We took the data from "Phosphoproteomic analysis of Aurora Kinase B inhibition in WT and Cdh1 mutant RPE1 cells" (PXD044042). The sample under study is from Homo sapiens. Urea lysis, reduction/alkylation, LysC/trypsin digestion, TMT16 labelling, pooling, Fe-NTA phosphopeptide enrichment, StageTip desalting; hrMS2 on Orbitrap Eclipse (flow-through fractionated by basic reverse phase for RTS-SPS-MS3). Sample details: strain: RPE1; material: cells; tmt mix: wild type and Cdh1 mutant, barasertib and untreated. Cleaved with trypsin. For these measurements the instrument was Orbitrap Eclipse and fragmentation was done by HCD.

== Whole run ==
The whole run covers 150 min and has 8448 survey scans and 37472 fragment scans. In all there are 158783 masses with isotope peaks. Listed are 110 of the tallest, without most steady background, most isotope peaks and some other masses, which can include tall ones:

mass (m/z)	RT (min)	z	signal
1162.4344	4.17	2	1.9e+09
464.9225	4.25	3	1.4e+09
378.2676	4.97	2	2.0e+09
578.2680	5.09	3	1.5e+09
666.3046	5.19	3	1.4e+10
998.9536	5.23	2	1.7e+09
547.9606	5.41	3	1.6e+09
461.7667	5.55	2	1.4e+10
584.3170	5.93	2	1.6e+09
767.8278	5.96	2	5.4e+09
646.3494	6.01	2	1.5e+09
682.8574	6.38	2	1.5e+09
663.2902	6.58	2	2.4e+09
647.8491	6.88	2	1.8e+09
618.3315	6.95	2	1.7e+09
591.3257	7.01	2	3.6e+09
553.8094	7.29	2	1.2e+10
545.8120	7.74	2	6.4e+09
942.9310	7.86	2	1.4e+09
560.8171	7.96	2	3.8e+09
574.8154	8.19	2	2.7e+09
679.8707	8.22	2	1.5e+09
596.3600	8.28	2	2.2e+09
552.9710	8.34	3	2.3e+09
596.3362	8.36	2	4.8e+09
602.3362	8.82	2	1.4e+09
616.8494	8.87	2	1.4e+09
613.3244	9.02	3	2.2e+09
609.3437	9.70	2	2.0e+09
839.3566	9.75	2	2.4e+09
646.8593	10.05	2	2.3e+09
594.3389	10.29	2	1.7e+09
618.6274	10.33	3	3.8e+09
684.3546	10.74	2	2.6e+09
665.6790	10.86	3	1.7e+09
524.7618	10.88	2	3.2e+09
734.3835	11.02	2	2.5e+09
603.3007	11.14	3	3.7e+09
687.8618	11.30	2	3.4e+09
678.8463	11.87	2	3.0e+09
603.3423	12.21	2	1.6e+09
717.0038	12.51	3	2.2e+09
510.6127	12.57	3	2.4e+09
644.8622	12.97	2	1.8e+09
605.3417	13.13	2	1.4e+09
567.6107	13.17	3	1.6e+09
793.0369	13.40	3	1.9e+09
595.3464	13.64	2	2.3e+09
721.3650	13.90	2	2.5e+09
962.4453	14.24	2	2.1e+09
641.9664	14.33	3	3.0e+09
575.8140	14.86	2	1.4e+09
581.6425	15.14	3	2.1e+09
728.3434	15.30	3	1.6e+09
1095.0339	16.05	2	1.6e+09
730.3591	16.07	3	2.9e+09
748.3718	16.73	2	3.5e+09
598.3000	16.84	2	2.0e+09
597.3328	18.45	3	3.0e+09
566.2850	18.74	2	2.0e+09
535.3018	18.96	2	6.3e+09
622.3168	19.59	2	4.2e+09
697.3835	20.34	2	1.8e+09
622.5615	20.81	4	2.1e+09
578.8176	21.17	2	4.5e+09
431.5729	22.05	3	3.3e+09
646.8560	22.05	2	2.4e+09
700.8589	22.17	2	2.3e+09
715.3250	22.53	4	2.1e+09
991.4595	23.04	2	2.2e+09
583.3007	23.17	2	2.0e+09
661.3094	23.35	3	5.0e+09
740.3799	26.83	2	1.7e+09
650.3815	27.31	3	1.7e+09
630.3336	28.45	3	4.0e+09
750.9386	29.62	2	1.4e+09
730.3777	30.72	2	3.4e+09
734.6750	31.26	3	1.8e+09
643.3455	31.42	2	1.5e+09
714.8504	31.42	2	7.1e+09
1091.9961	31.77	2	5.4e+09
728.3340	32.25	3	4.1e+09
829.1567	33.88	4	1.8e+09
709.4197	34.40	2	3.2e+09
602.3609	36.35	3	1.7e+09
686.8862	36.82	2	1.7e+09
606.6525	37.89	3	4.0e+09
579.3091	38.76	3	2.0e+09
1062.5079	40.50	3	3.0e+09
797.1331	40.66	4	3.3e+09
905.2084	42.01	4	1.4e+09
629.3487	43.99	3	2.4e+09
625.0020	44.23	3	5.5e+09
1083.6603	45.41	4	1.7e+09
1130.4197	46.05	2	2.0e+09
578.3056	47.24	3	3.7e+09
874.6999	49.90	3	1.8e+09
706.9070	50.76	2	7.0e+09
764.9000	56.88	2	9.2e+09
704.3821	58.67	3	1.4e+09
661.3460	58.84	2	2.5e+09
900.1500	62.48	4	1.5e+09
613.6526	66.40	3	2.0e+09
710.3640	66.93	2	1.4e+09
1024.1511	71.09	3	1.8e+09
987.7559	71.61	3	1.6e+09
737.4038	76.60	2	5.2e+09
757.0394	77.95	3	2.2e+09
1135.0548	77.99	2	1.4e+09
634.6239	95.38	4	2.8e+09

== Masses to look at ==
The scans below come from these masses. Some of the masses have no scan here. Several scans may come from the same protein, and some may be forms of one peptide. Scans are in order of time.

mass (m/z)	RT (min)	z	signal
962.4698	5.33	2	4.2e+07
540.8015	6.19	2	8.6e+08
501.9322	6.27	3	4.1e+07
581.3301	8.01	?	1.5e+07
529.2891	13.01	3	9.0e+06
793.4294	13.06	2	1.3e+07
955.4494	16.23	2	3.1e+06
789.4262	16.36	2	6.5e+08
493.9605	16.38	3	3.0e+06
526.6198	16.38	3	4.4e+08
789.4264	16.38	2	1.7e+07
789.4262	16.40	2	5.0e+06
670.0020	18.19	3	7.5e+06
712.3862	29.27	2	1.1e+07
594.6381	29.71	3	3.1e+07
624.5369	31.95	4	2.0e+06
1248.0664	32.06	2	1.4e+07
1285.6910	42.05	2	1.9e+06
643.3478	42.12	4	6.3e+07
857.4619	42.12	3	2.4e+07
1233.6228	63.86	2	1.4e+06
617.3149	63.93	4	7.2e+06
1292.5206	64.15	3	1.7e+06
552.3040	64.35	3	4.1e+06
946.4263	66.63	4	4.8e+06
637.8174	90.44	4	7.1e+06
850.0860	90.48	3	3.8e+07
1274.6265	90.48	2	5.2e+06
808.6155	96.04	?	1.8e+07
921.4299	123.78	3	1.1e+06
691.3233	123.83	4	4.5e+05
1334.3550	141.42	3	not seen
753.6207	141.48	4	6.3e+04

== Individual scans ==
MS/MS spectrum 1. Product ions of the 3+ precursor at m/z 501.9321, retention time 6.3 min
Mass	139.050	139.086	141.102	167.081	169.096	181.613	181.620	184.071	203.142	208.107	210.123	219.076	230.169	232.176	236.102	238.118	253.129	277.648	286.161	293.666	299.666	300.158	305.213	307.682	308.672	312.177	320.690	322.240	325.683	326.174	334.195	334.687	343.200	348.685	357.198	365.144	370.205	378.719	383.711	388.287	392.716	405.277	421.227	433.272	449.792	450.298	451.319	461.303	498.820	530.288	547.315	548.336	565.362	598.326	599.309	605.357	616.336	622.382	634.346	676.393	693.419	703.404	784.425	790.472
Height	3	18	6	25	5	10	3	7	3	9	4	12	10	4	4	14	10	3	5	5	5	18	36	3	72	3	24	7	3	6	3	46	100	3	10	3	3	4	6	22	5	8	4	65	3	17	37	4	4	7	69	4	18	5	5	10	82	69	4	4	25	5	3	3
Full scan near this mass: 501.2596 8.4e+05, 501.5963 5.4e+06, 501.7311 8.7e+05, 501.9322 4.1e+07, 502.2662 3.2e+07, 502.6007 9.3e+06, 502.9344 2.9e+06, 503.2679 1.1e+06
Explained peaks:
  451.319 y1
  565.362 y2
  622.382 y3
  693.419 y4
  790.472 y5
  433.272 b1
  547.315 b2
  548.336 y2-NH3
  605.357 y3-NH3
  676.393 y4-NH3
  530.288 b2-NH3
  616.336 b3-H3PO4
  784.425 b5-H3PO4
  405.277 a1
  141.102 int PA-CO
  169.096 int PA
  305.213 cleaved tag
ID: [TMTpro]-QNS[Phospho]PAGNK[TMTpro] - secure, 99%
Protein: Ataxin-2 (ATXN2, Q99700)

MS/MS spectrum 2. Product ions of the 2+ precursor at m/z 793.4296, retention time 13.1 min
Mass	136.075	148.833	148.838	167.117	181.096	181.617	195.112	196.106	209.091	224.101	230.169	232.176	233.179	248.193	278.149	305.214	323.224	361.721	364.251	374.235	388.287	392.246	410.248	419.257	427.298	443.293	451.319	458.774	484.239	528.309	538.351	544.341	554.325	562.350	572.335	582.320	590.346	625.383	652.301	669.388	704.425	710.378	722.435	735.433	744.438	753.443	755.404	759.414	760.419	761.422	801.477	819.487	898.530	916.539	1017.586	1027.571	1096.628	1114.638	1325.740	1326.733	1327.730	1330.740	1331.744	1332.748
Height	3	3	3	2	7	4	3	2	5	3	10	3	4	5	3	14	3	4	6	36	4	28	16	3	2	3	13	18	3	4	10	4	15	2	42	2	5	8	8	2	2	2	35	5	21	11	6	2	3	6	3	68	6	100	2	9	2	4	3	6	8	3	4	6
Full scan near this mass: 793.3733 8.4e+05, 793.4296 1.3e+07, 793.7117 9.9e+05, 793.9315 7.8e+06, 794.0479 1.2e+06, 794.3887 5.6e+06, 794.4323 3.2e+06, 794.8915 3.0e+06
Explained peaks:
  451.319 y1
  538.351 y2
  625.383 y3
  722.435 y4
  361.721 y4^2
  819.487 y5
  410.248 y5^2
  916.539 y6
  458.774 y6^2
  1017.586 y7
  1114.638 y8
  704.425 y4-H2O
  801.477 y5-H2O
  898.530 y6-H2O
  1096.628 y8-H2O
  572.335 b3-H3PO4
  652.301 b3-H2O
  669.388 b4-H3PO4
  744.438 prec-H3PO4^2
  167.117 int PP-CO
  195.112 int PP
  305.214 cleaved tag
ID: [TMTpro]-S[Phospho]PTPPPSSK[TMTpro] - secure, 98%
Protein: Transcription factor SPT20 homolog (SUPT20H, Q8NEM7)

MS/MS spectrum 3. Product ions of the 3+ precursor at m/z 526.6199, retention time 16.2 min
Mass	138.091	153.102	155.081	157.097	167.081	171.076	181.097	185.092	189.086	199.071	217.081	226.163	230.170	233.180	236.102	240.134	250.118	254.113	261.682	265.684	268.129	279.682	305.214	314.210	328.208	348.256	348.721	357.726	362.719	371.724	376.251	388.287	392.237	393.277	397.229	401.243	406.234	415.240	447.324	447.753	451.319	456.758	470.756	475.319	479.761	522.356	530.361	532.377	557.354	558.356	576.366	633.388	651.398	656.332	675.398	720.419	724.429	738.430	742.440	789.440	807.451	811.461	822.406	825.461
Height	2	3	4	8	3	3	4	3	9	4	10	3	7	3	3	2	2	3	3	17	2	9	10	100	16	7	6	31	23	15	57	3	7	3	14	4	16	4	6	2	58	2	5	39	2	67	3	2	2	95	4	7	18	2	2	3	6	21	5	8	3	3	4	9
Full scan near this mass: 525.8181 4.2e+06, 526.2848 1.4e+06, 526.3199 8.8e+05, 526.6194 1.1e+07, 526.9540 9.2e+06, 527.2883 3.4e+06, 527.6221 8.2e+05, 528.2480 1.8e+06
Explained peaks:
  451.319 y1
  226.163 y1^2
  522.356 y2
  261.682 y2^2
  651.398 y3
  738.430 y4
  825.461 y5
  376.251 b1
  475.319 b2
  656.332 b3
  633.388 y3-H2O
  720.419 y4-H2O
  807.451 y5-H2O
  558.356 b3-H3PO4
  742.440 b5-H3PO4
  822.406 b5-H2O
  348.256 a1
  447.324 a2
  157.097 int PS-CO
  167.081 int PS-H2O
  185.092 int PS
  189.086 int SE-CO
  199.071 int SE-H2O
  217.081 int SE
  305.214 cleaved tag
ID: [TMTpro]-AVT[Phospho]PSSEAK[TMTpro] - secure, 99%
Protein: Ataxin-2 (ATXN2, Q99700)

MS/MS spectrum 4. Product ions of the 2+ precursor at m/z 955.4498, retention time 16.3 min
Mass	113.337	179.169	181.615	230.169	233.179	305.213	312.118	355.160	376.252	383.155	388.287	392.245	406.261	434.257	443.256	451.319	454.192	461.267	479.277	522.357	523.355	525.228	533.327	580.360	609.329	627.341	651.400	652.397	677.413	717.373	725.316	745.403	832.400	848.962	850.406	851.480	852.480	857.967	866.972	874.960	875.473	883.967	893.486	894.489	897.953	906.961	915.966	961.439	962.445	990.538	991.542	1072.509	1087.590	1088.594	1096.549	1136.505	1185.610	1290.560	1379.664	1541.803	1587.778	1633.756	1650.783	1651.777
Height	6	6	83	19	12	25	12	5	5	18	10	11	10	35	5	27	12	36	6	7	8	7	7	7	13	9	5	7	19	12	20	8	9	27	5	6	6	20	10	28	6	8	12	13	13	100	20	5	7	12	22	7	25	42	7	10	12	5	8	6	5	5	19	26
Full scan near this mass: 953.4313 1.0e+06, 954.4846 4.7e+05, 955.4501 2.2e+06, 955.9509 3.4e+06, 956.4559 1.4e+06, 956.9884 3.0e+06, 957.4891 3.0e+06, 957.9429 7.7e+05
Explained peaks:
  451.319 y1
  580.360 y2
  893.486 y5
  990.538 y6
  1087.590 y7
  392.245 b1
  875.473 y5-H2O
  627.341 y9-H3PO4^2
  461.267 b2-H3PO4
  725.316 b4-H3PO4
  305.213 cleaved tag
ID: [TMTpro]-SS[Phospho]PS[Phospho]PPPSEEK[TMTpro] - secure, 99%
Protein: Sorting nexin-11 (SNX11, Q9Y5W9)

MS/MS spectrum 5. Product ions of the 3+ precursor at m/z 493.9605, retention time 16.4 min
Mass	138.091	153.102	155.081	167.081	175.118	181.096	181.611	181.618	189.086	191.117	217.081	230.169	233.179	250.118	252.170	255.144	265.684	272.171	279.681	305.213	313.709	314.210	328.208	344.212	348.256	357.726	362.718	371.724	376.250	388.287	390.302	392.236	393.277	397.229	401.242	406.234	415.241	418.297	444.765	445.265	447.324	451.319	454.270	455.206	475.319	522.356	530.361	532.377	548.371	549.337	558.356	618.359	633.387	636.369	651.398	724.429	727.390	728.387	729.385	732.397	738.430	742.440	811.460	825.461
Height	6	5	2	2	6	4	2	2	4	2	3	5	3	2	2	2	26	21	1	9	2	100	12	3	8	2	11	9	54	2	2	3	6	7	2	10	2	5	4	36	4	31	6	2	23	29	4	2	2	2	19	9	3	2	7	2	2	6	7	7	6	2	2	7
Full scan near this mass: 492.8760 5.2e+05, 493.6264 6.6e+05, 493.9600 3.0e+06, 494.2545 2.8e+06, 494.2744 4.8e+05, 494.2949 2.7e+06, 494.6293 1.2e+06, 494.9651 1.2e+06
Relative to scan 3, this peptide measures about 97.98 Da lighter. Shared peaks include scan 3's b1, b2, y1, y2, y3, y4 and y5. Shifted by that mass: that scan's b3 to 558.356.
Explained peaks:
  451.319 y1
  522.356 y2
  651.398 y3
  738.430 y4
  825.461 y5
  376.250 b1
  475.319 b2
  558.356 b3
  742.440 b5
  633.387 y3-H2O
  724.429 b5-H2O
  811.460 b6-H2O
  348.256 a1
  447.324 a2
  530.361 a3
  305.213 cleaved tag
ID: [TMTpro]-AVT[Dehydrated]PSSEAK[TMTpro] - probable, 90%
Protein: Ataxin-2 (ATXN2, Q99700)

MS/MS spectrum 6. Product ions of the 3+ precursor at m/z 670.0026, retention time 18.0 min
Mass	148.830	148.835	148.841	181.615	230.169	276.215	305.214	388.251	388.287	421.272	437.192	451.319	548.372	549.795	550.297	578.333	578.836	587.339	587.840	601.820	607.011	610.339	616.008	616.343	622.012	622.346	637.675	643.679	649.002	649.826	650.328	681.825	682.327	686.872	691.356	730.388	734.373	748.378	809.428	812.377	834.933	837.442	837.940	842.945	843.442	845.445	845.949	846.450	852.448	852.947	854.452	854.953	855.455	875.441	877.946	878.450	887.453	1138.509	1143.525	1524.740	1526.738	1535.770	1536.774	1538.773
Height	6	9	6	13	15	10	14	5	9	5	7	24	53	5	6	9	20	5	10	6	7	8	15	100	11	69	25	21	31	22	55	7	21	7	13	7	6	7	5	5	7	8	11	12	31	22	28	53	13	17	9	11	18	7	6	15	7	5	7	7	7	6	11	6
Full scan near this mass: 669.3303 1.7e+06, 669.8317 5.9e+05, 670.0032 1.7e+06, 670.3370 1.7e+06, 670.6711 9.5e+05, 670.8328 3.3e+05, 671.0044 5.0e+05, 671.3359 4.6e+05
Explained peaks:
  451.319 y1
  548.372 y2
  550.297 y6^2
  812.377 b5
  578.333 y8-H3PO4^2
  691.356 b4-CH4SO
  748.378 b5-CH4SO
  681.825 b10-H3PO4^2
  305.214 cleaved tag
ID: [TMTpro]-M[Oxidation]SSEGPPRMS[Phospho]PK[TMTpro] - probable, 90%
Protein: Ataxin-2 (ATXN2, Q99700)

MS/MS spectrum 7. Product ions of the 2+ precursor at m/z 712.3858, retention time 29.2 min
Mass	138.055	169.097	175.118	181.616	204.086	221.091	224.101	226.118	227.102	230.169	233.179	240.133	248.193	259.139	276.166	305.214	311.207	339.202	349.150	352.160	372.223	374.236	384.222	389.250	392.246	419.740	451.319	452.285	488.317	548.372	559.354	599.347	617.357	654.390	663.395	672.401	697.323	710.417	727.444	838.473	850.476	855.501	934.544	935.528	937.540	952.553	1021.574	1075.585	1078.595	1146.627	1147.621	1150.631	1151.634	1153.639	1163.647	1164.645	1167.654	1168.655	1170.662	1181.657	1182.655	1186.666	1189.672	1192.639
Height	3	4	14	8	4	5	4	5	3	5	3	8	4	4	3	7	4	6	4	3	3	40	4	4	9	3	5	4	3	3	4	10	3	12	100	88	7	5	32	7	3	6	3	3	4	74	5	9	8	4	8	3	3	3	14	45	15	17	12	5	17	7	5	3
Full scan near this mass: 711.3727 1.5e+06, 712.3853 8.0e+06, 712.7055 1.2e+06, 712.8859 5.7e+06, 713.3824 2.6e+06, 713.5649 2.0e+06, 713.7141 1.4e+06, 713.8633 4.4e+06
Explained peaks:
  175.118 y1
  276.166 y2
  389.250 y3
  488.317 y4
  559.354 y5
  727.444 y7
  855.501 y8
  952.553 y9
  697.323 b3
  259.139 y2-NH3
  372.223 y3-NH3
  710.417 y7-NH3
  419.740 y8-NH3^2
  934.544 y9-H2O
  935.528 y9-NH3
  599.347 b3-H3PO4
  838.473 b6-H3PO4
  937.540 b7-H3PO4
  663.395 prec-H3PO4^2
  240.133 int PAA
  339.202 int PAAV
  452.285 int PAAVL
  305.214 cleaved tag
ID: [TMTpro]-S[Phospho]PQPAAVLTR - secure, 99%
Protein: Zinc finger and BTB domain-containing protein 38 (ZBTB38, Q8NAP3)

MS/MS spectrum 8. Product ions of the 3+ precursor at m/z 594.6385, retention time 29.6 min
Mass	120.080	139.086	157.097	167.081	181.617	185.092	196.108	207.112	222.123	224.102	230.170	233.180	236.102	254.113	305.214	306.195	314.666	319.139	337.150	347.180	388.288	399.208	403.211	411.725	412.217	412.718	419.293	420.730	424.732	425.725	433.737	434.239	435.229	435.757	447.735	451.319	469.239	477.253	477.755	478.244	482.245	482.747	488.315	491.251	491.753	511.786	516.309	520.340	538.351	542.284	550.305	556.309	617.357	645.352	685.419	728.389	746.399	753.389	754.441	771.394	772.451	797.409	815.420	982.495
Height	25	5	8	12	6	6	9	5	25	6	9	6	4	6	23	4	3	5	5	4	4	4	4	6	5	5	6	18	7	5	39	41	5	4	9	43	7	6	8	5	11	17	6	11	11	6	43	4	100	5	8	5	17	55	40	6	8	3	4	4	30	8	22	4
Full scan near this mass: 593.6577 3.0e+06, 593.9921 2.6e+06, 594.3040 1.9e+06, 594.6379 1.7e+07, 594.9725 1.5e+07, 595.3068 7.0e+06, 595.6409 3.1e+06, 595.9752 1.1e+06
Explained peaks:
  451.319 y1
  538.351 y2
  685.419 y3
  772.451 y4
  516.309 b2
  645.352 b3
  746.399 b4
  520.340 y2-H2O
  754.441 y4-H2O
  728.389 b4-H2O
  815.420 b5-H3PO4
  488.315 a2
  617.357 a3
  157.097 int PS-CO
  167.081 int PS-H2O
  185.092 int PS
  120.080 F immonium
  305.214 cleaved tag
ID: [TMTpro]-PNETS[Phospho]PSFSK[TMTpro] - secure, 98%
Protein: Ataxin-2 (ATXN2, Q99700)

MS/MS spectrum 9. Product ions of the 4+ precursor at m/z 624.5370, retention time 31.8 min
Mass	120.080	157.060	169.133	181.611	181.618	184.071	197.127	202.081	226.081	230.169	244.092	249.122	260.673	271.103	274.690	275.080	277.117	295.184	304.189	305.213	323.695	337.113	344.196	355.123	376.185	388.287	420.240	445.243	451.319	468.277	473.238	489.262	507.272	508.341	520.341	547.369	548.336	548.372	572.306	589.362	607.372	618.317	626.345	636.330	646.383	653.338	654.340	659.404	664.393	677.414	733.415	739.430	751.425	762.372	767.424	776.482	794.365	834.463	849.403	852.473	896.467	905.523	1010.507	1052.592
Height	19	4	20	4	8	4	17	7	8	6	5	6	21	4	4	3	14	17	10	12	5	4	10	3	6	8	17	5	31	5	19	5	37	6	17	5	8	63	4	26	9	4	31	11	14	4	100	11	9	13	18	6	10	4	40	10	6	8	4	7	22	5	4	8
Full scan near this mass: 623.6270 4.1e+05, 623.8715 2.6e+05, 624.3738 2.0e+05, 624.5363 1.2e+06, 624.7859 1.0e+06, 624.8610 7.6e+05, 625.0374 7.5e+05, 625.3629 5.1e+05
Explained peaks:
  451.319 y1
  618.317 y2
  762.372 y4
  849.403 y5
  420.240 b1
  507.272 b2
  654.340 b3
  767.424 b4
  896.467 b5
  1010.507 b6
  520.341 y2-H3PO4
  260.673 y2-H3PO4^2
  607.372 y3-H3PO4
  304.189 y3-H3PO4^2
  664.393 y4-H3PO4
  751.425 y5-H3PO4
  852.473 y6-H3PO4
  489.262 b2-H2O
  636.330 b3-H2O
  626.345 a3
  739.430 a4
  184.071 int NS-H2O
  202.081 int NS
  226.081 int EN-H2O
  244.092 int EN
  275.080 int NC[Carbamidomethyl]
  120.080 F immonium
  305.213 cleaved tag
ID: [TMTpro]-DSFIENSSSNC[Carbamidomethyl]TSGSS[Phospho]K[TMTpro] - secure, 99%
Protein: Ataxin-2 (ATXN2, Q99700)

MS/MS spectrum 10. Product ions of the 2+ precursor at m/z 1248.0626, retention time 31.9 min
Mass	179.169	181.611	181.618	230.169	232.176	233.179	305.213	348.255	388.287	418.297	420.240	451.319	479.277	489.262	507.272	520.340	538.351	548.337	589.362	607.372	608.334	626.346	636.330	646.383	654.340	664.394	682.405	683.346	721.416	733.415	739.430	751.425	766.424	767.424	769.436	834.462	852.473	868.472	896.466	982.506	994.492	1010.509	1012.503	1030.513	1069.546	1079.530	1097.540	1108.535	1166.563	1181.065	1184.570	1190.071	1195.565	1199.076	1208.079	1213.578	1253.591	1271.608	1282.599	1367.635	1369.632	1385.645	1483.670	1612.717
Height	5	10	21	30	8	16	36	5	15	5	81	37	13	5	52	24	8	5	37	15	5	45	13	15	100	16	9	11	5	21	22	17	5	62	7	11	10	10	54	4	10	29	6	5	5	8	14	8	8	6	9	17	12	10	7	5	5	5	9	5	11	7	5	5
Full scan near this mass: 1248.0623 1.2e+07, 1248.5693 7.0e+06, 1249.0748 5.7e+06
Explained peaks:
  451.319 y1
  538.351 y2
  420.240 b1
  507.272 b2
  654.340 b3
  767.424 b4
  896.466 b5
  1010.509 b6
  1097.540 b7
  1184.570 b8
  1271.608 b9
  1385.645 b10
  520.340 y2-H2O
  607.372 y3-H3PO4
  664.394 y4-H3PO4
  751.425 y5-H3PO4
  852.473 y6-H3PO4
  1012.503 y7-H3PO4
  1213.578 y9-H3PO4
  489.262 b2-H2O
  636.330 b3-H2O
  1079.530 b7-H2O
  1166.563 b8-H2O
  1253.591 b9-H2O
  1367.635 b10-H2O
  479.277 a2
  626.346 a3
  739.430 a4
  868.472 a5
  1069.546 a7
  1199.076 prec-H3PO4^2
  305.213 cleaved tag
ID: [TMTpro]-DSFIENSSSNC[Carbamidomethyl]TSGS[Phospho]SK[TMTpro] - uncertain, 40%; else [TMTpro]-DSFIENSSSNC[Carbamidomethyl]TSGSS[Phospho]K[TMTpro] - outside chance, 30%; else [TMTpro]-DSFIENSSSNC[Carbamidomethyl]T[Phospho]SGSSK[TMTpro] - outside chance, 15%; else [TMTpro]-DSFIENSSSNC[Carbamidomethyl]TS[Phospho]GSSK[TMTpro] - outside chance, 10%
The peaks do not settle the modification site.
Protein: Ataxin-2 (ATXN2, Q99700)

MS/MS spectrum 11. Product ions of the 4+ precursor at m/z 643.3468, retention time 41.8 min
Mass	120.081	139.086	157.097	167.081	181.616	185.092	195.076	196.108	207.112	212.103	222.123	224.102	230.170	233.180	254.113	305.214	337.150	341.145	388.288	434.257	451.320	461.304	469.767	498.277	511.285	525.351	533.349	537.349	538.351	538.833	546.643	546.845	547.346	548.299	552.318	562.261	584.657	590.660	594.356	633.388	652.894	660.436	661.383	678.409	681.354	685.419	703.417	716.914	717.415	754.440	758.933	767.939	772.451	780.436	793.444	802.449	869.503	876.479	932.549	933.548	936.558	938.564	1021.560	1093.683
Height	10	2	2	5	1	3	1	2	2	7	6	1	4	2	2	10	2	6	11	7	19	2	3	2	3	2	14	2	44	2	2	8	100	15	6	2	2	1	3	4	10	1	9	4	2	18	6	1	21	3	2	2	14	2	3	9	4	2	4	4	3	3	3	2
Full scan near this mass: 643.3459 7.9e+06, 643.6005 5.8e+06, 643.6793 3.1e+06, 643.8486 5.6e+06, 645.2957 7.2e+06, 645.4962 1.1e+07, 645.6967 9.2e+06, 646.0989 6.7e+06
Against scan 8, the neutral mass is about 788.46 Da heavier. Recurring here: that scan's y1, y2, y3 and y4.
Explained peaks:
  451.320 y1
  538.351 y2
  685.419 y3
  772.451 y4
  869.503 y5
  434.257 b1
  548.299 b2
  661.383 b3
  1093.683 b4
  547.346 b4^2
  652.894 b6^2
  717.415 b7^2
  767.939 b8^2
  754.440 y4-H2O
  469.767 y6-H3PO4^2
  538.833 b4-NH3^2
  758.933 b8-H2O^2
  802.449 b9-H3PO4^2
  633.388 a3
  157.097 int PS-CO
  167.081 int PS-H2O
  185.092 int PS
  212.103 int PN
  341.145 int PNE
  660.436 int NIK[TMTpro]
  120.081 F immonium
  305.214 cleaved tag
ID: [TMTpro]-ENIK[TMTpro]PNETS[Phospho]PSFSK[TMTpro] - probable, 95%
Protein: Ataxin-2 (ATXN2, Q99700)

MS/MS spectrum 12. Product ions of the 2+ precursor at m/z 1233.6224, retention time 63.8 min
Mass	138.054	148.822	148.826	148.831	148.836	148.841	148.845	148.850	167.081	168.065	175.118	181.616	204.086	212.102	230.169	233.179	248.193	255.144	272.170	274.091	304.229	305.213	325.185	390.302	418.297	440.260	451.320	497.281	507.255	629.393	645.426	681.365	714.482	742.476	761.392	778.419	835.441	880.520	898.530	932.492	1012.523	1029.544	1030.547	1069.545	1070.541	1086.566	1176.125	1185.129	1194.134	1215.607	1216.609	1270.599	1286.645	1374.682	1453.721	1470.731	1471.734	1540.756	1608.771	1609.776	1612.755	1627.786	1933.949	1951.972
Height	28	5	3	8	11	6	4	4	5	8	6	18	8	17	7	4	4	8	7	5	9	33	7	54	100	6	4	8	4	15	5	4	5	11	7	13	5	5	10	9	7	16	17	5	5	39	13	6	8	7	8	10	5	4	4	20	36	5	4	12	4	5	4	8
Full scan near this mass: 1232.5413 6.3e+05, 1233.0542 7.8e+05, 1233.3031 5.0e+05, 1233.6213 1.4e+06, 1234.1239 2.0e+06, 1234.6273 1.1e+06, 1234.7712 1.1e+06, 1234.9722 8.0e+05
Explained peaks:
  175.118 y1
  272.170 y2
  440.260 y4
  497.281 y5
  681.365 y7
  778.419 y8
  835.441 y9
  932.492 y10
  1029.544 y11
  1086.566 y12
  1215.607 y13
  1286.645 y14
  1470.731 y16
  418.297 b1
  629.393 b3
  742.476 b4
  255.144 y2-NH3
  761.392 y8-NH3
  1012.523 y11-NH3
  1069.545 y12-NH3
  898.530 b6-H3PO4
  390.302 a1
  714.482 a4
  212.102 int PN
  325.185 int PNL
  507.255 int PPSGPA
  305.213 cleaved tag
  1030.547 y11 M+1
  1070.541 y12-NH3 M+1
  1216.609 y13 M+1
ID: [TMTpro]-LPNLSS[Phospho]PSAEGPPGPPSGPAPR - favoured, 70%; else [TMTpro]-LPNLS[Phospho]SPSAEGPPGPPSGPAPR - outside chance, 30%
The peaks do not settle the modification site.
Protein: Target of Myb1 membrane trafficking protein (TOM1, O60784)

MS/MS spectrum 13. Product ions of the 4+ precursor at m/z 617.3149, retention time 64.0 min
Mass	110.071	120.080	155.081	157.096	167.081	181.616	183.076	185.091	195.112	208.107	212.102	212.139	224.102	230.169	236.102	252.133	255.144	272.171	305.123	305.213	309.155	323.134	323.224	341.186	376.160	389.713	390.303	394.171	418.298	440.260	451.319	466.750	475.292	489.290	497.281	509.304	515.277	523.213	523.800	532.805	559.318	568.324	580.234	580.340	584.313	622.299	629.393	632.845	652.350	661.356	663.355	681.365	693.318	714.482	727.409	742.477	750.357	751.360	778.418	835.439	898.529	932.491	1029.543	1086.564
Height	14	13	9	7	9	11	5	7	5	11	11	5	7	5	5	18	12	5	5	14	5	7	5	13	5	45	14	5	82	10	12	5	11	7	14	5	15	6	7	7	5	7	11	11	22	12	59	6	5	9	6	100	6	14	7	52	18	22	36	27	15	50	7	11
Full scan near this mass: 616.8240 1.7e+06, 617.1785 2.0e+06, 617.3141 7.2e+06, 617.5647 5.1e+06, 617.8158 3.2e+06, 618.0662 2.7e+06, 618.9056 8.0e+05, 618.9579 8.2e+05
Explained peaks:
  272.171 y2
  440.260 y4
  497.281 y5
  584.313 y6
  681.365 y7
  341.186 y7^2
  778.418 y8
  389.713 y8^2
  835.439 y9
  932.491 y10
  466.750 y10^2
  1029.543 y11
  515.277 y11^2
  1086.564 y12
  418.298 b1
  629.393 b3
  742.477 b4
  255.144 y2-NH3
  663.355 y7-H2O
  898.529 b6-H3PO4
  390.303 a1
  714.482 a4
  155.081 int GP
  157.096 int PS-CO
  167.081 int PS-H2O
  185.091 int PS
  195.112 int PP
  212.102 int PN
  252.133 int GPP
  309.155 int GPPG
  305.213 cleaved tag
ID: [TMTpro]-LPNLSS[Phospho]PSAEGPPGPPSGPAPR - favoured, 75%; else [TMTpro]-LPNLS[Phospho]SPSAEGPPGPPSGPAPR - outside chance, 20%
The peaks do not settle the modification site.
Protein: Target of Myb1 membrane trafficking protein (TOM1, O60784)

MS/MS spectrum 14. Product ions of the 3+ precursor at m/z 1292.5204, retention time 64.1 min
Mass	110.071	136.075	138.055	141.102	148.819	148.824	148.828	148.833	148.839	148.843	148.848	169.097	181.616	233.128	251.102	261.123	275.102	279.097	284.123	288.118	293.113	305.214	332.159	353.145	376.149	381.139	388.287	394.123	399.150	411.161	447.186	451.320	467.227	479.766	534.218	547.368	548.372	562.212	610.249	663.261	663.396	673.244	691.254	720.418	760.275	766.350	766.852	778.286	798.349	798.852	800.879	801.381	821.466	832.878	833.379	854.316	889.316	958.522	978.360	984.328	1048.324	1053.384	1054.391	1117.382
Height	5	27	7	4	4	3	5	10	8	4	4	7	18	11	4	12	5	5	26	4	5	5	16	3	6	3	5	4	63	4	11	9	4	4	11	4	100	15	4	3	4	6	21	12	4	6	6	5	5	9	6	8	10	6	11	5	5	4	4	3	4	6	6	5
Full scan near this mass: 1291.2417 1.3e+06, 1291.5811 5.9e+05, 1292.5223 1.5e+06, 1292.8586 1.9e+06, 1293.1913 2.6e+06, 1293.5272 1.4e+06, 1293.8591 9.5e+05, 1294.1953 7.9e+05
Explained peaks:
  451.320 y1
  548.372 y2
  663.396 y3
  720.418 y4
  821.466 y5
  958.522 y6
  479.766 y6^2
  293.113 b2
  691.254 b6
  854.316 b7
  832.878 y12-H3PO4^2
  275.102 b2-H2O
  673.244 b6-H2O
  663.261 a6
  284.123 int PAD
  288.118 int SEA
  332.159 int YPA
  376.149 int YDP
  394.123 int DDY
  399.150 int PADD
  411.161 int HTGD
  447.186 int YPAD
  562.212 int PADDY
  110.071 H immonium
  136.075 Y immonium
  305.214 cleaved tag
  833.379 y12-H3PO4^2 M+1
ID: [Acetyl]-SYPADDYESEAAYDPYAYPS[Phospho]DYDM[Oxidation]HTGDPK[TMTpro] - favoured, 80%
Protein: Eukaryotic translation initiation factor 3 subunit L (EIF3L, Q9Y262), if the peptide is right

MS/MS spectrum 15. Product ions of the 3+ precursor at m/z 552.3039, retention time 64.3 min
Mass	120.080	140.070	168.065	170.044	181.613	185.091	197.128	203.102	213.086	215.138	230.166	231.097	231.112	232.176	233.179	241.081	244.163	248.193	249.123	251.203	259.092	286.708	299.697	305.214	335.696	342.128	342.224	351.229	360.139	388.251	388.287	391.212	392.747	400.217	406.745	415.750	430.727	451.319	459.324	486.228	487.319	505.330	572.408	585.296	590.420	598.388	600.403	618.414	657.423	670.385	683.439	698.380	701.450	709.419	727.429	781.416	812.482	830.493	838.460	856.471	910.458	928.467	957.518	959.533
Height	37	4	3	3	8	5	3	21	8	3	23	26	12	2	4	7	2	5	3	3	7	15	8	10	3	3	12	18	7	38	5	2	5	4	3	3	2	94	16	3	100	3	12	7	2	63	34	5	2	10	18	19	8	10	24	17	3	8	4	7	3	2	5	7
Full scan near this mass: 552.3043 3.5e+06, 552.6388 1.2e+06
Explained peaks:
  451.319 y1
  598.388 y2
  299.697 y2^2
  727.429 y3
  856.471 y4
  957.518 y5
  486.228 b1
  585.296 b2
  698.380 b3
  928.467 b5
  709.419 y3-H2O
  838.460 y4-H2O
  487.319 b2-H3PO4
  600.403 b3-H3PO4
  701.450 b4-H3PO4
  781.416 b4-H2O
  830.493 b5-H3PO4
  910.458 b5-H2O
  959.533 b6-H3PO4
  670.385 a3
  197.128 int IT-H2O
  203.102 int TE-CO
  213.086 int TE-H2O
  215.138 int IT
  231.097 int TE
  241.081 int EE-H2O
  259.092 int EE
  342.128 int TEE-H2O
  360.139 int TEE
  120.080 F immonium
  305.214 cleaved tag
ID: [TMTpro]-T[Phospho]VITEEFK[TMTpro] - secure, 99%
Protein: Far upstream element-binding protein 3 (FUBP3, Q96I24)

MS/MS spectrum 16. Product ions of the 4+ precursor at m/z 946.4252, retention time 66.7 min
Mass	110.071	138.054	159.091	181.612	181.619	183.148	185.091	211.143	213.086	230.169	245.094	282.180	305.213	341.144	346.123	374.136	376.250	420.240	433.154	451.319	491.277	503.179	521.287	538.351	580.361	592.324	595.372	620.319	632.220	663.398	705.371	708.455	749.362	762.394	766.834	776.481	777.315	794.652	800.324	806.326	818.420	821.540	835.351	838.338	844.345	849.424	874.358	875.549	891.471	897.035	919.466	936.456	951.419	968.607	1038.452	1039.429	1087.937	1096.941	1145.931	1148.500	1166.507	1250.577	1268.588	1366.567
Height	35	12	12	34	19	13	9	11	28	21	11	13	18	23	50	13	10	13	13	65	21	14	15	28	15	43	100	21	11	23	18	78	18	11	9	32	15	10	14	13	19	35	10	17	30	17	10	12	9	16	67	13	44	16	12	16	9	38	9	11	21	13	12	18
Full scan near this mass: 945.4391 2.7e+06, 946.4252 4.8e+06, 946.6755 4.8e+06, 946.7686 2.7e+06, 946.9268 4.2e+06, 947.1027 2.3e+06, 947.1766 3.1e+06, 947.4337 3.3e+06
Explained peaks:
  451.319 y1
  538.351 y2
  595.372 y3
  708.455 y4
  821.540 y5
  968.607 y6
  376.250 b1
  491.277 b2
  620.319 b3
  749.362 b4
  951.419 b6
  1038.452 b7
  1166.507 b8
  1145.931 b18^2
  1148.500 b8-H2O
  1366.567 b10-H3PO4
  1039.429 b17-H3PO4^2
  1096.941 b18-H3PO4^2
  592.324 a3
  185.091 int PS
  346.123 int EES
  110.071 H immonium
  159.091 W immonium
  305.213 cleaved tag
ID: [TMTpro]-ADEESDSQMS[Phospho]PSHSSTDDHSNWFIIGSK[TMTpro] - favoured, 75%; else [TMTpro]-ADEESDSQMSPS[Phospho]HSSTDDHSNWFIIGSK[TMTpro] - outside chance, 5%; else [TMTpro]-ADEESDSQMSPSHS[Phospho]STDDHSNWFIIGSK[TMTpro] - outside chance, 5%; else [TMTpro]-ADEESDSQMSPSHSS[Phospho]TDDHSNWFIIGSK[TMTpro] - outside chance, 5%
The peaks do not settle the modification site.
Protein: Transcription factor SPT20 homolog (SUPT20H, Q8NEM7)

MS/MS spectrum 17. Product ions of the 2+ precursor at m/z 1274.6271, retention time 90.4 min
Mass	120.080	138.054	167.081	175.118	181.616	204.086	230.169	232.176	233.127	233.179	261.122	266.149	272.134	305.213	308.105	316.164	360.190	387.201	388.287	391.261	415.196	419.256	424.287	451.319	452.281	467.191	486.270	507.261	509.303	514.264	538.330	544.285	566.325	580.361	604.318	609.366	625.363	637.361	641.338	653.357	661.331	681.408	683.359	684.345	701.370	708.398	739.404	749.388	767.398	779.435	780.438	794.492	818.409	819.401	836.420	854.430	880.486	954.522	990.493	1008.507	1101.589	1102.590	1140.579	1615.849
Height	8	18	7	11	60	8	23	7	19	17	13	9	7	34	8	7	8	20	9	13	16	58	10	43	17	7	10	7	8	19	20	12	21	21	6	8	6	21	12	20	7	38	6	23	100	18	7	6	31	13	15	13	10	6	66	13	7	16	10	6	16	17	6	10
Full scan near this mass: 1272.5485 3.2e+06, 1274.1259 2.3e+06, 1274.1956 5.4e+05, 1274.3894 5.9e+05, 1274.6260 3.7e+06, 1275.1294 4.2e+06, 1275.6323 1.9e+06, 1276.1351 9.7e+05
Explained peaks:
  451.319 y1
  580.361 y2
  681.408 y3
  794.492 y4
  954.522 y5
  1101.589 y6
  419.256 b1
  566.325 b2
  653.357 b3
  767.398 b4
  854.430 b5
  1008.507 b7
  749.388 b4-H2O
  836.420 b5-H2O
  990.493 b7-H2O
  391.261 a1
  538.330 a2
  625.363 a3
  739.404 a4
  120.080 F immonium
  305.213 cleaved tag
  1102.590 y6 M+1
ID: [TMTpro]-NFSNSPGPY[Phospho]VFC[Carbamidomethyl]ITEK[TMTpro] - uncertain, 60%; else [TMTpro]-NFSNS[Phospho]PGPYVFC[Carbamidomethyl]ITEK[TMTpro] - uncertain, 40%
The peaks do not settle the modification site.
Protein: Zinc finger and BTB domain-containing protein 38 (ZBTB38, Q8NAP3)

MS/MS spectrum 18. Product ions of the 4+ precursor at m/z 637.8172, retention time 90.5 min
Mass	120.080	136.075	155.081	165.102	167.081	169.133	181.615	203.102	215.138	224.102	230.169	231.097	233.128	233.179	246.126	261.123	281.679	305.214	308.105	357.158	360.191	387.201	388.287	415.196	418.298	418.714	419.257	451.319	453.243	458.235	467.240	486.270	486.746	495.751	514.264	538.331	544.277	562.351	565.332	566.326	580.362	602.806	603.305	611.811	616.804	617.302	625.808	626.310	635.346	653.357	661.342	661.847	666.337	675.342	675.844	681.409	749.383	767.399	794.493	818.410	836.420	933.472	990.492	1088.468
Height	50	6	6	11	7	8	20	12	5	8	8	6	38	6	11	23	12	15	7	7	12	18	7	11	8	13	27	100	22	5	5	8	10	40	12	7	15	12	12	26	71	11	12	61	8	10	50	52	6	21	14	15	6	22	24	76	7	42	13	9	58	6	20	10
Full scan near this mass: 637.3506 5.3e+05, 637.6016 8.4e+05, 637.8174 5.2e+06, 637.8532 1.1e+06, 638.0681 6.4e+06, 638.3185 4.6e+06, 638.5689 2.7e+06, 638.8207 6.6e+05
Explained peaks:
  451.319 y1
  580.362 y2
  681.409 y3
  794.493 y4
  419.257 b1
  566.326 b2
  653.357 b3
  767.399 b4
  1088.468 b7
  562.351 y2-H2O
  281.679 y2-H2O^2
  635.346 b3-H2O
  749.383 b4-H2O
  836.420 b5-H3PO4
  933.472 b6-H3PO4
  990.492 b7-H3PO4
  538.331 a2
  155.081 int PG
  203.102 int TE-CO
  215.138 int IT
  231.097 int TE
  233.128 int PY-CO
  261.123 int PY
  308.105 int FC[Carbamidomethyl]
  360.191 int PYV
  415.196 int PGPY
  514.264 int PGPYV
  120.080 F immonium
  136.075 Y immonium
  305.214 cleaved tag
ID: [TMTpro]-NFSNS[Phospho]PGPYVFC[Carbamidomethyl]ITEK[TMTpro] - secure, 99%
Protein: Zinc finger and BTB domain-containing protein 38 (ZBTB38, Q8NAP3)

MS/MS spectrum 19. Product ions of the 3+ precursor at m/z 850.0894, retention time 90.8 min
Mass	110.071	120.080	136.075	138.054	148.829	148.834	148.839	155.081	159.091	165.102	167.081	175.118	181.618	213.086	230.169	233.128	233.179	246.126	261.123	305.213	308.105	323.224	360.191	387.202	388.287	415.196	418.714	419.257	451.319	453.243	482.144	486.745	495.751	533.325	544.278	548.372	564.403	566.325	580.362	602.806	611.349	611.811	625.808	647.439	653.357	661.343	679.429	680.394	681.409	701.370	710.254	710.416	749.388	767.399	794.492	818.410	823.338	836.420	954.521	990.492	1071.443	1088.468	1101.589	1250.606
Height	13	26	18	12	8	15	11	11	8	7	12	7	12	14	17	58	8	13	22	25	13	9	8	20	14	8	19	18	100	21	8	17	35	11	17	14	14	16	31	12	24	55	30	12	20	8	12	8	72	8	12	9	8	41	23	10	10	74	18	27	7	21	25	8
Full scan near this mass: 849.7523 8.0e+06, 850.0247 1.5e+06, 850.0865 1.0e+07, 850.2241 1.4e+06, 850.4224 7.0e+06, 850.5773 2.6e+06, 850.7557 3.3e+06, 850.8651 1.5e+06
Same neutral mass as scan 18, in a different charge state and at about the same time. Recurring here: scan 18's b2, b3, b4, b7, y1, y2, y3 and y4.
Explained peaks:
  451.319 y1
  580.362 y2
  681.409 y3
  794.492 y4
  954.521 y5
  1101.589 y6
  419.257 b1
  566.325 b2
  653.357 b3
  767.399 b4
  1088.468 b7
  749.388 b4-H2O
  836.420 b5-H3PO4
  990.492 b7-H3PO4
  1071.443 b7-NH3
  1250.606 b9-H3PO4
  155.081 int PG
  233.128 int PY-CO
  261.123 int PY
  308.105 int FC[Carbamidomethyl]
  360.191 int PYV
  415.196 int PGPY
  120.080 F immonium
  136.075 Y immonium
  305.213 cleaved tag
ID: [TMTpro]-NFSNS[Phospho]PGPYVFC[Carbamidomethyl]ITEK[TMTpro] - secure, 99%
Protein: Zinc finger and BTB domain-containing protein 38 (ZBTB38, Q8NAP3)

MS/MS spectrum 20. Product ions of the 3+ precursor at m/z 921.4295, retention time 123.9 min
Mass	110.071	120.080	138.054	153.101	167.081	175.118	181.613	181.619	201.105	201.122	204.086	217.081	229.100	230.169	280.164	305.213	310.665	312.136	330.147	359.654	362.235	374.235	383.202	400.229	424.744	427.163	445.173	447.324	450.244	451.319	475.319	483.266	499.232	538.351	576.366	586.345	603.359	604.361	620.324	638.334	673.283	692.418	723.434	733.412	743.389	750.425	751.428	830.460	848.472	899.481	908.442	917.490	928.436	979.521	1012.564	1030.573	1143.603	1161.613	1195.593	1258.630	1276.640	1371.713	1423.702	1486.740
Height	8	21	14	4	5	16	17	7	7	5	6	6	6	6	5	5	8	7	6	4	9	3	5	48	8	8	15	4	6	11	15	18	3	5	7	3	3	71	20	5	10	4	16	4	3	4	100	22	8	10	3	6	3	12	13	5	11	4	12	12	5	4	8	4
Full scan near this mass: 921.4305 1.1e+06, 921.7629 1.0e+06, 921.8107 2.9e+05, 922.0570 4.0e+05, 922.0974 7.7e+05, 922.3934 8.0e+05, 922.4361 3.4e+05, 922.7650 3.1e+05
Explained peaks:
  175.118 y1
  400.229 y3
  359.654 y5^2
  928.436 y7
  362.235 b1
  475.319 b2
  604.361 b3
  751.428 b4
  848.472 b5
  979.521 b6
  383.202 y3-NH3
  483.266 y4-H3PO4
  620.324 y5-H3PO4
  310.665 y5-H3PO4^2
  917.490 y8-H3PO4
  499.232 y8-H2O^2
  1030.573 y9-H3PO4
  1161.613 y10-H3PO4
  1276.640 y11-H3PO4
  586.345 b3-H2O
  733.412 b4-H2O
  447.324 a2
  576.366 a3
  723.434 a4
  201.105 int PM-CO
  201.122 int LS
  229.100 int PM
  110.071 H immonium
  120.080 F immonium
  305.213 cleaved tag
ID: [TMTpro]-GLEFPMT[Phospho]DLDMLSPIHT[Phospho]PQR - probable, 90%; else [TMTpro]-GLEFPMTDLDMLS[Phospho]PIHT[Phospho]PQR - outside chance, 5%
The peaks do not settle the modification site.
Protein: Target of Myb1 membrane trafficking protein (TOM1, O60784)

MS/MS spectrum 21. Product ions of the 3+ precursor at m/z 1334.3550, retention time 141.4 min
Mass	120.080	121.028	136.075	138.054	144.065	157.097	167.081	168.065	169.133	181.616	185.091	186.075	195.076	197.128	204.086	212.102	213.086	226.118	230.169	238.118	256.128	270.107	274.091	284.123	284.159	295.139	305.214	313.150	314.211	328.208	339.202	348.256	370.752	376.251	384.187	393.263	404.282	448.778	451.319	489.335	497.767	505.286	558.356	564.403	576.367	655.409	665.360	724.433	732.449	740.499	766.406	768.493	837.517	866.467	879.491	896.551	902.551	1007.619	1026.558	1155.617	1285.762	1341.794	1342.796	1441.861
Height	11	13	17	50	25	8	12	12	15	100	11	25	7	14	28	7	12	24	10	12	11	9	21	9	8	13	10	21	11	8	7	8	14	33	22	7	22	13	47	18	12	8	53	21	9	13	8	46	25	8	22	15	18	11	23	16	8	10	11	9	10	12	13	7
Explained peaks:
  451.319 y1
  564.403 y2
  724.433 y3
  837.517 y4
  1007.619 y6
  376.251 b1
  489.335 b2
  866.467 b5
  558.356 b3-H3PO4
  655.409 b4-H3PO4
  768.493 b5-H3PO4
  896.551 b6-H3PO4
  348.256 a1
  238.118 int ASP-H2O
  256.128 int ASP
  295.139 int PSQ-H2O
  313.150 int PSQ
  339.202 int PLQ
  384.187 int PSQA
  136.075 Y immonium
  305.214 cleaved tag
ID: [TMTpro]-ALS[Phospho]PLQSTLSSAASPSQAYETYIENGLIC[Carbamidomethyl]LK[TMTpro] - probable, 90%
Protein: Caprin-2 (CAPRIN2, Q6IMN6)

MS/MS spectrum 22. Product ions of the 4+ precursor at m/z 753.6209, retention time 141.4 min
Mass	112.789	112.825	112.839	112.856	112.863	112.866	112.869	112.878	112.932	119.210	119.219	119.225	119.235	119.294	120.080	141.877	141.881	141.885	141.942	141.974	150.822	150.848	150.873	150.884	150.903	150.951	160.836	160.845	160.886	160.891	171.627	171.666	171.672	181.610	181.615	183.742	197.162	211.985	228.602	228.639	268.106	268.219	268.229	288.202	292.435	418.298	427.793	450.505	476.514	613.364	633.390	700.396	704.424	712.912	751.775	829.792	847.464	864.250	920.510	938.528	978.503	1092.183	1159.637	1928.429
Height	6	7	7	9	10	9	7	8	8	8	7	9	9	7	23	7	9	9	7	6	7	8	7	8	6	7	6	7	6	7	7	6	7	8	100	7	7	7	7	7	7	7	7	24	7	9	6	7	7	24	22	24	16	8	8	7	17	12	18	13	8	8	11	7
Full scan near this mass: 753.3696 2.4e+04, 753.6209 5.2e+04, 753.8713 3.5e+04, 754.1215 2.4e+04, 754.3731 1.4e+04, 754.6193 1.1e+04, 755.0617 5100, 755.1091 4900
Explained peaks:
  288.202 y2
  613.364 y5
  700.396 y6
  847.464 y7
  978.503 y8
  418.298 b1
  633.390 b3
  704.424 b4
  938.528 b6
  920.510 b6-H2O
  120.080 F immonium
ID: [TMTpro]-ITNAFSIIETENS[Phospho]NNMFSPLDLR as its M+1 isotope - uncertain, 55%; else [TMTpro]-ITNAFSIIET[Phospho]ENSNNMFSPLDLR as its M+1 isotope - outside chance, 30%
The peaks do not settle the modification site.
Protein: Zinc finger and BTB domain-containing protein 38 (ZBTB38, Q8NAP3)

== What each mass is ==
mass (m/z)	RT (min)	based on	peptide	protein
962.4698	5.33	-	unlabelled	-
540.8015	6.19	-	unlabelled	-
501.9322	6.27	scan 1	[TMTpro]-QNS[Phospho]PAGNK[TMTpro]	ATXN2
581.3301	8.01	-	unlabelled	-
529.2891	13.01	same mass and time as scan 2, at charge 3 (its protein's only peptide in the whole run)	[TMTpro]-S[Phospho]PTPPPSSK[TMTpro]	SUPT20H (rests on one peptide)
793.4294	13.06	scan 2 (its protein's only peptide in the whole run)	[TMTpro]-S[Phospho]PTPPPSSK[TMTpro]	SUPT20H (rests on one peptide)
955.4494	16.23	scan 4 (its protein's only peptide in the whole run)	[TMTpro]-SS[Phospho]PS[Phospho]PPPSEEK[TMTpro]	SNX11 (rests on one peptide)
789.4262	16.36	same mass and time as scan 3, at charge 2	[TMTpro]-AVT[Phospho]PSSEAK[TMTpro]	ATXN2
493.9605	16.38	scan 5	[TMTpro]-AVT[Dehydrated]PSSEAK[TMTpro]	ATXN2
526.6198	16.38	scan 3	[TMTpro]-AVT[Phospho]PSSEAK[TMTpro]	ATXN2
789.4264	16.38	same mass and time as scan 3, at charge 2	[TMTpro]-AVT[Phospho]PSSEAK[TMTpro]	ATXN2
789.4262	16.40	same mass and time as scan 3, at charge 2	[TMTpro]-AVT[Phospho]PSSEAK[TMTpro]	ATXN2
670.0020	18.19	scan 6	[TMTpro]-M[Oxidation]SSEGPPRMS[Phospho]PK[TMTpro]	ATXN2
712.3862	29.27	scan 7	[TMTpro]-S[Phospho]PQPAAVLTR	ZBTB38
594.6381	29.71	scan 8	[TMTpro]-PNETS[Phospho]PSFSK[TMTpro]	ATXN2
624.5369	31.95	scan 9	[TMTpro]-DSFIENSSSNC[Carbamidomethyl]TSGSS[Phospho]K[TMTpro]	ATXN2
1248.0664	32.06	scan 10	[TMTpro]-DSFIENSSSNC[Carbamidomethyl]TSGS[Phospho]SK[TMTpro] (site uncertain)	ATXN2
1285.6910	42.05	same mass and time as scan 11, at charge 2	[TMTpro]-ENIK[TMTpro]PNETS[Phospho]PSFSK[TMTpro]	ATXN2
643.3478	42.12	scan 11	[TMTpro]-ENIK[TMTpro]PNETS[Phospho]PSFSK[TMTpro]	ATXN2
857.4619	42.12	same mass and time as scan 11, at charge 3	[TMTpro]-ENIK[TMTpro]PNETS[Phospho]PSFSK[TMTpro]	ATXN2
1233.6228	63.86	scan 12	[TMTpro]-LPNLSS[Phospho]PSAEGPPGPPSGPAPR (site uncertain)	TOM1
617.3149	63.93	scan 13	[TMTpro]-LPNLSS[Phospho]PSAEGPPGPPSGPAPR (site uncertain)	TOM1
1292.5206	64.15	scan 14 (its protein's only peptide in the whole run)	[Acetyl]-SYPADDYESEAAYDPYAYPS[Phospho]DYDM[Oxidation]HTGDPK[TMTpro] (uncertain)	EIF3L, if the peptide is right (rests on one peptide)
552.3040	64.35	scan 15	[TMTpro]-T[Phospho]VITEEFK[TMTpro]	FUBP3
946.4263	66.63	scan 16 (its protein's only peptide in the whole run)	[TMTpro]-ADEESDSQMS[Phospho]PSHSSTDDHSNWFIIGSK[TMTpro] (site uncertain)	SUPT20H (rests on one peptide)
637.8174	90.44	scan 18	[TMTpro]-NFSNS[Phospho]PGPYVFC[Carbamidomethyl]ITEK[TMTpro]	ZBTB38
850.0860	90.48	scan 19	[TMTpro]-NFSNS[Phospho]PGPYVFC[Carbamidomethyl]ITEK[TMTpro]	ZBTB38
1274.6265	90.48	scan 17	[TMTpro]-NFSNSPGPY[Phospho]VFC[Carbamidomethyl]ITEK[TMTpro] (site uncertain)	ZBTB38
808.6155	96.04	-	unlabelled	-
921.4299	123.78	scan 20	[TMTpro]-GLEFPMT[Phospho]DLDMLSPIHT[Phospho]PQR (site uncertain)	TOM1
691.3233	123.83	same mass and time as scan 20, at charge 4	[TMTpro]-GLEFPMT[Phospho]DLDMLSPIHT[Phospho]PQR (site uncertain)	TOM1
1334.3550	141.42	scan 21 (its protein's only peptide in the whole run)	[TMTpro]-ALS[Phospho]PLQSTLSSAASPSQAYETYIENGLIC[Carbamidomethyl]LK[TMTpro]	CAPRIN2 (rests on one peptide)
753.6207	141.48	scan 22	[TMTpro]-ITNAFSIIETENS[Phospho]NNMFSPLDLR as its M+1 isotope (site uncertain)	ZBTB38

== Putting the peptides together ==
- Scans 1, 3, 5, 6, 8, 9, 10 and 11: 6 peptides of Ataxin-2 (ATXN2, Q99700). These scans cover residues 615-626, 739-747, 756-777 and 842-858 of its 1313 residues.
- Scans 2 and 16: 2 peptides of Transcription factor SPT20 homolog (SUPT20H, Q8NEM7). These scans cover residues 372-399 and 492-500 of its 779 residues.
- Scans 7, 17, 18, 19 and 22: 3 peptides of Zinc finger and BTB domain-containing protein 38 (ZBTB38, Q8NAP3). These scans cover residues 126-141, 164-186 and 297-306 of its 1195 residues.
- Scans 12, 13 and 20: 2 peptides of Target of Myb1 membrane trafficking protein (TOM1, O60784). These scans cover residues 148-167 and 457-478 of its 492 residues.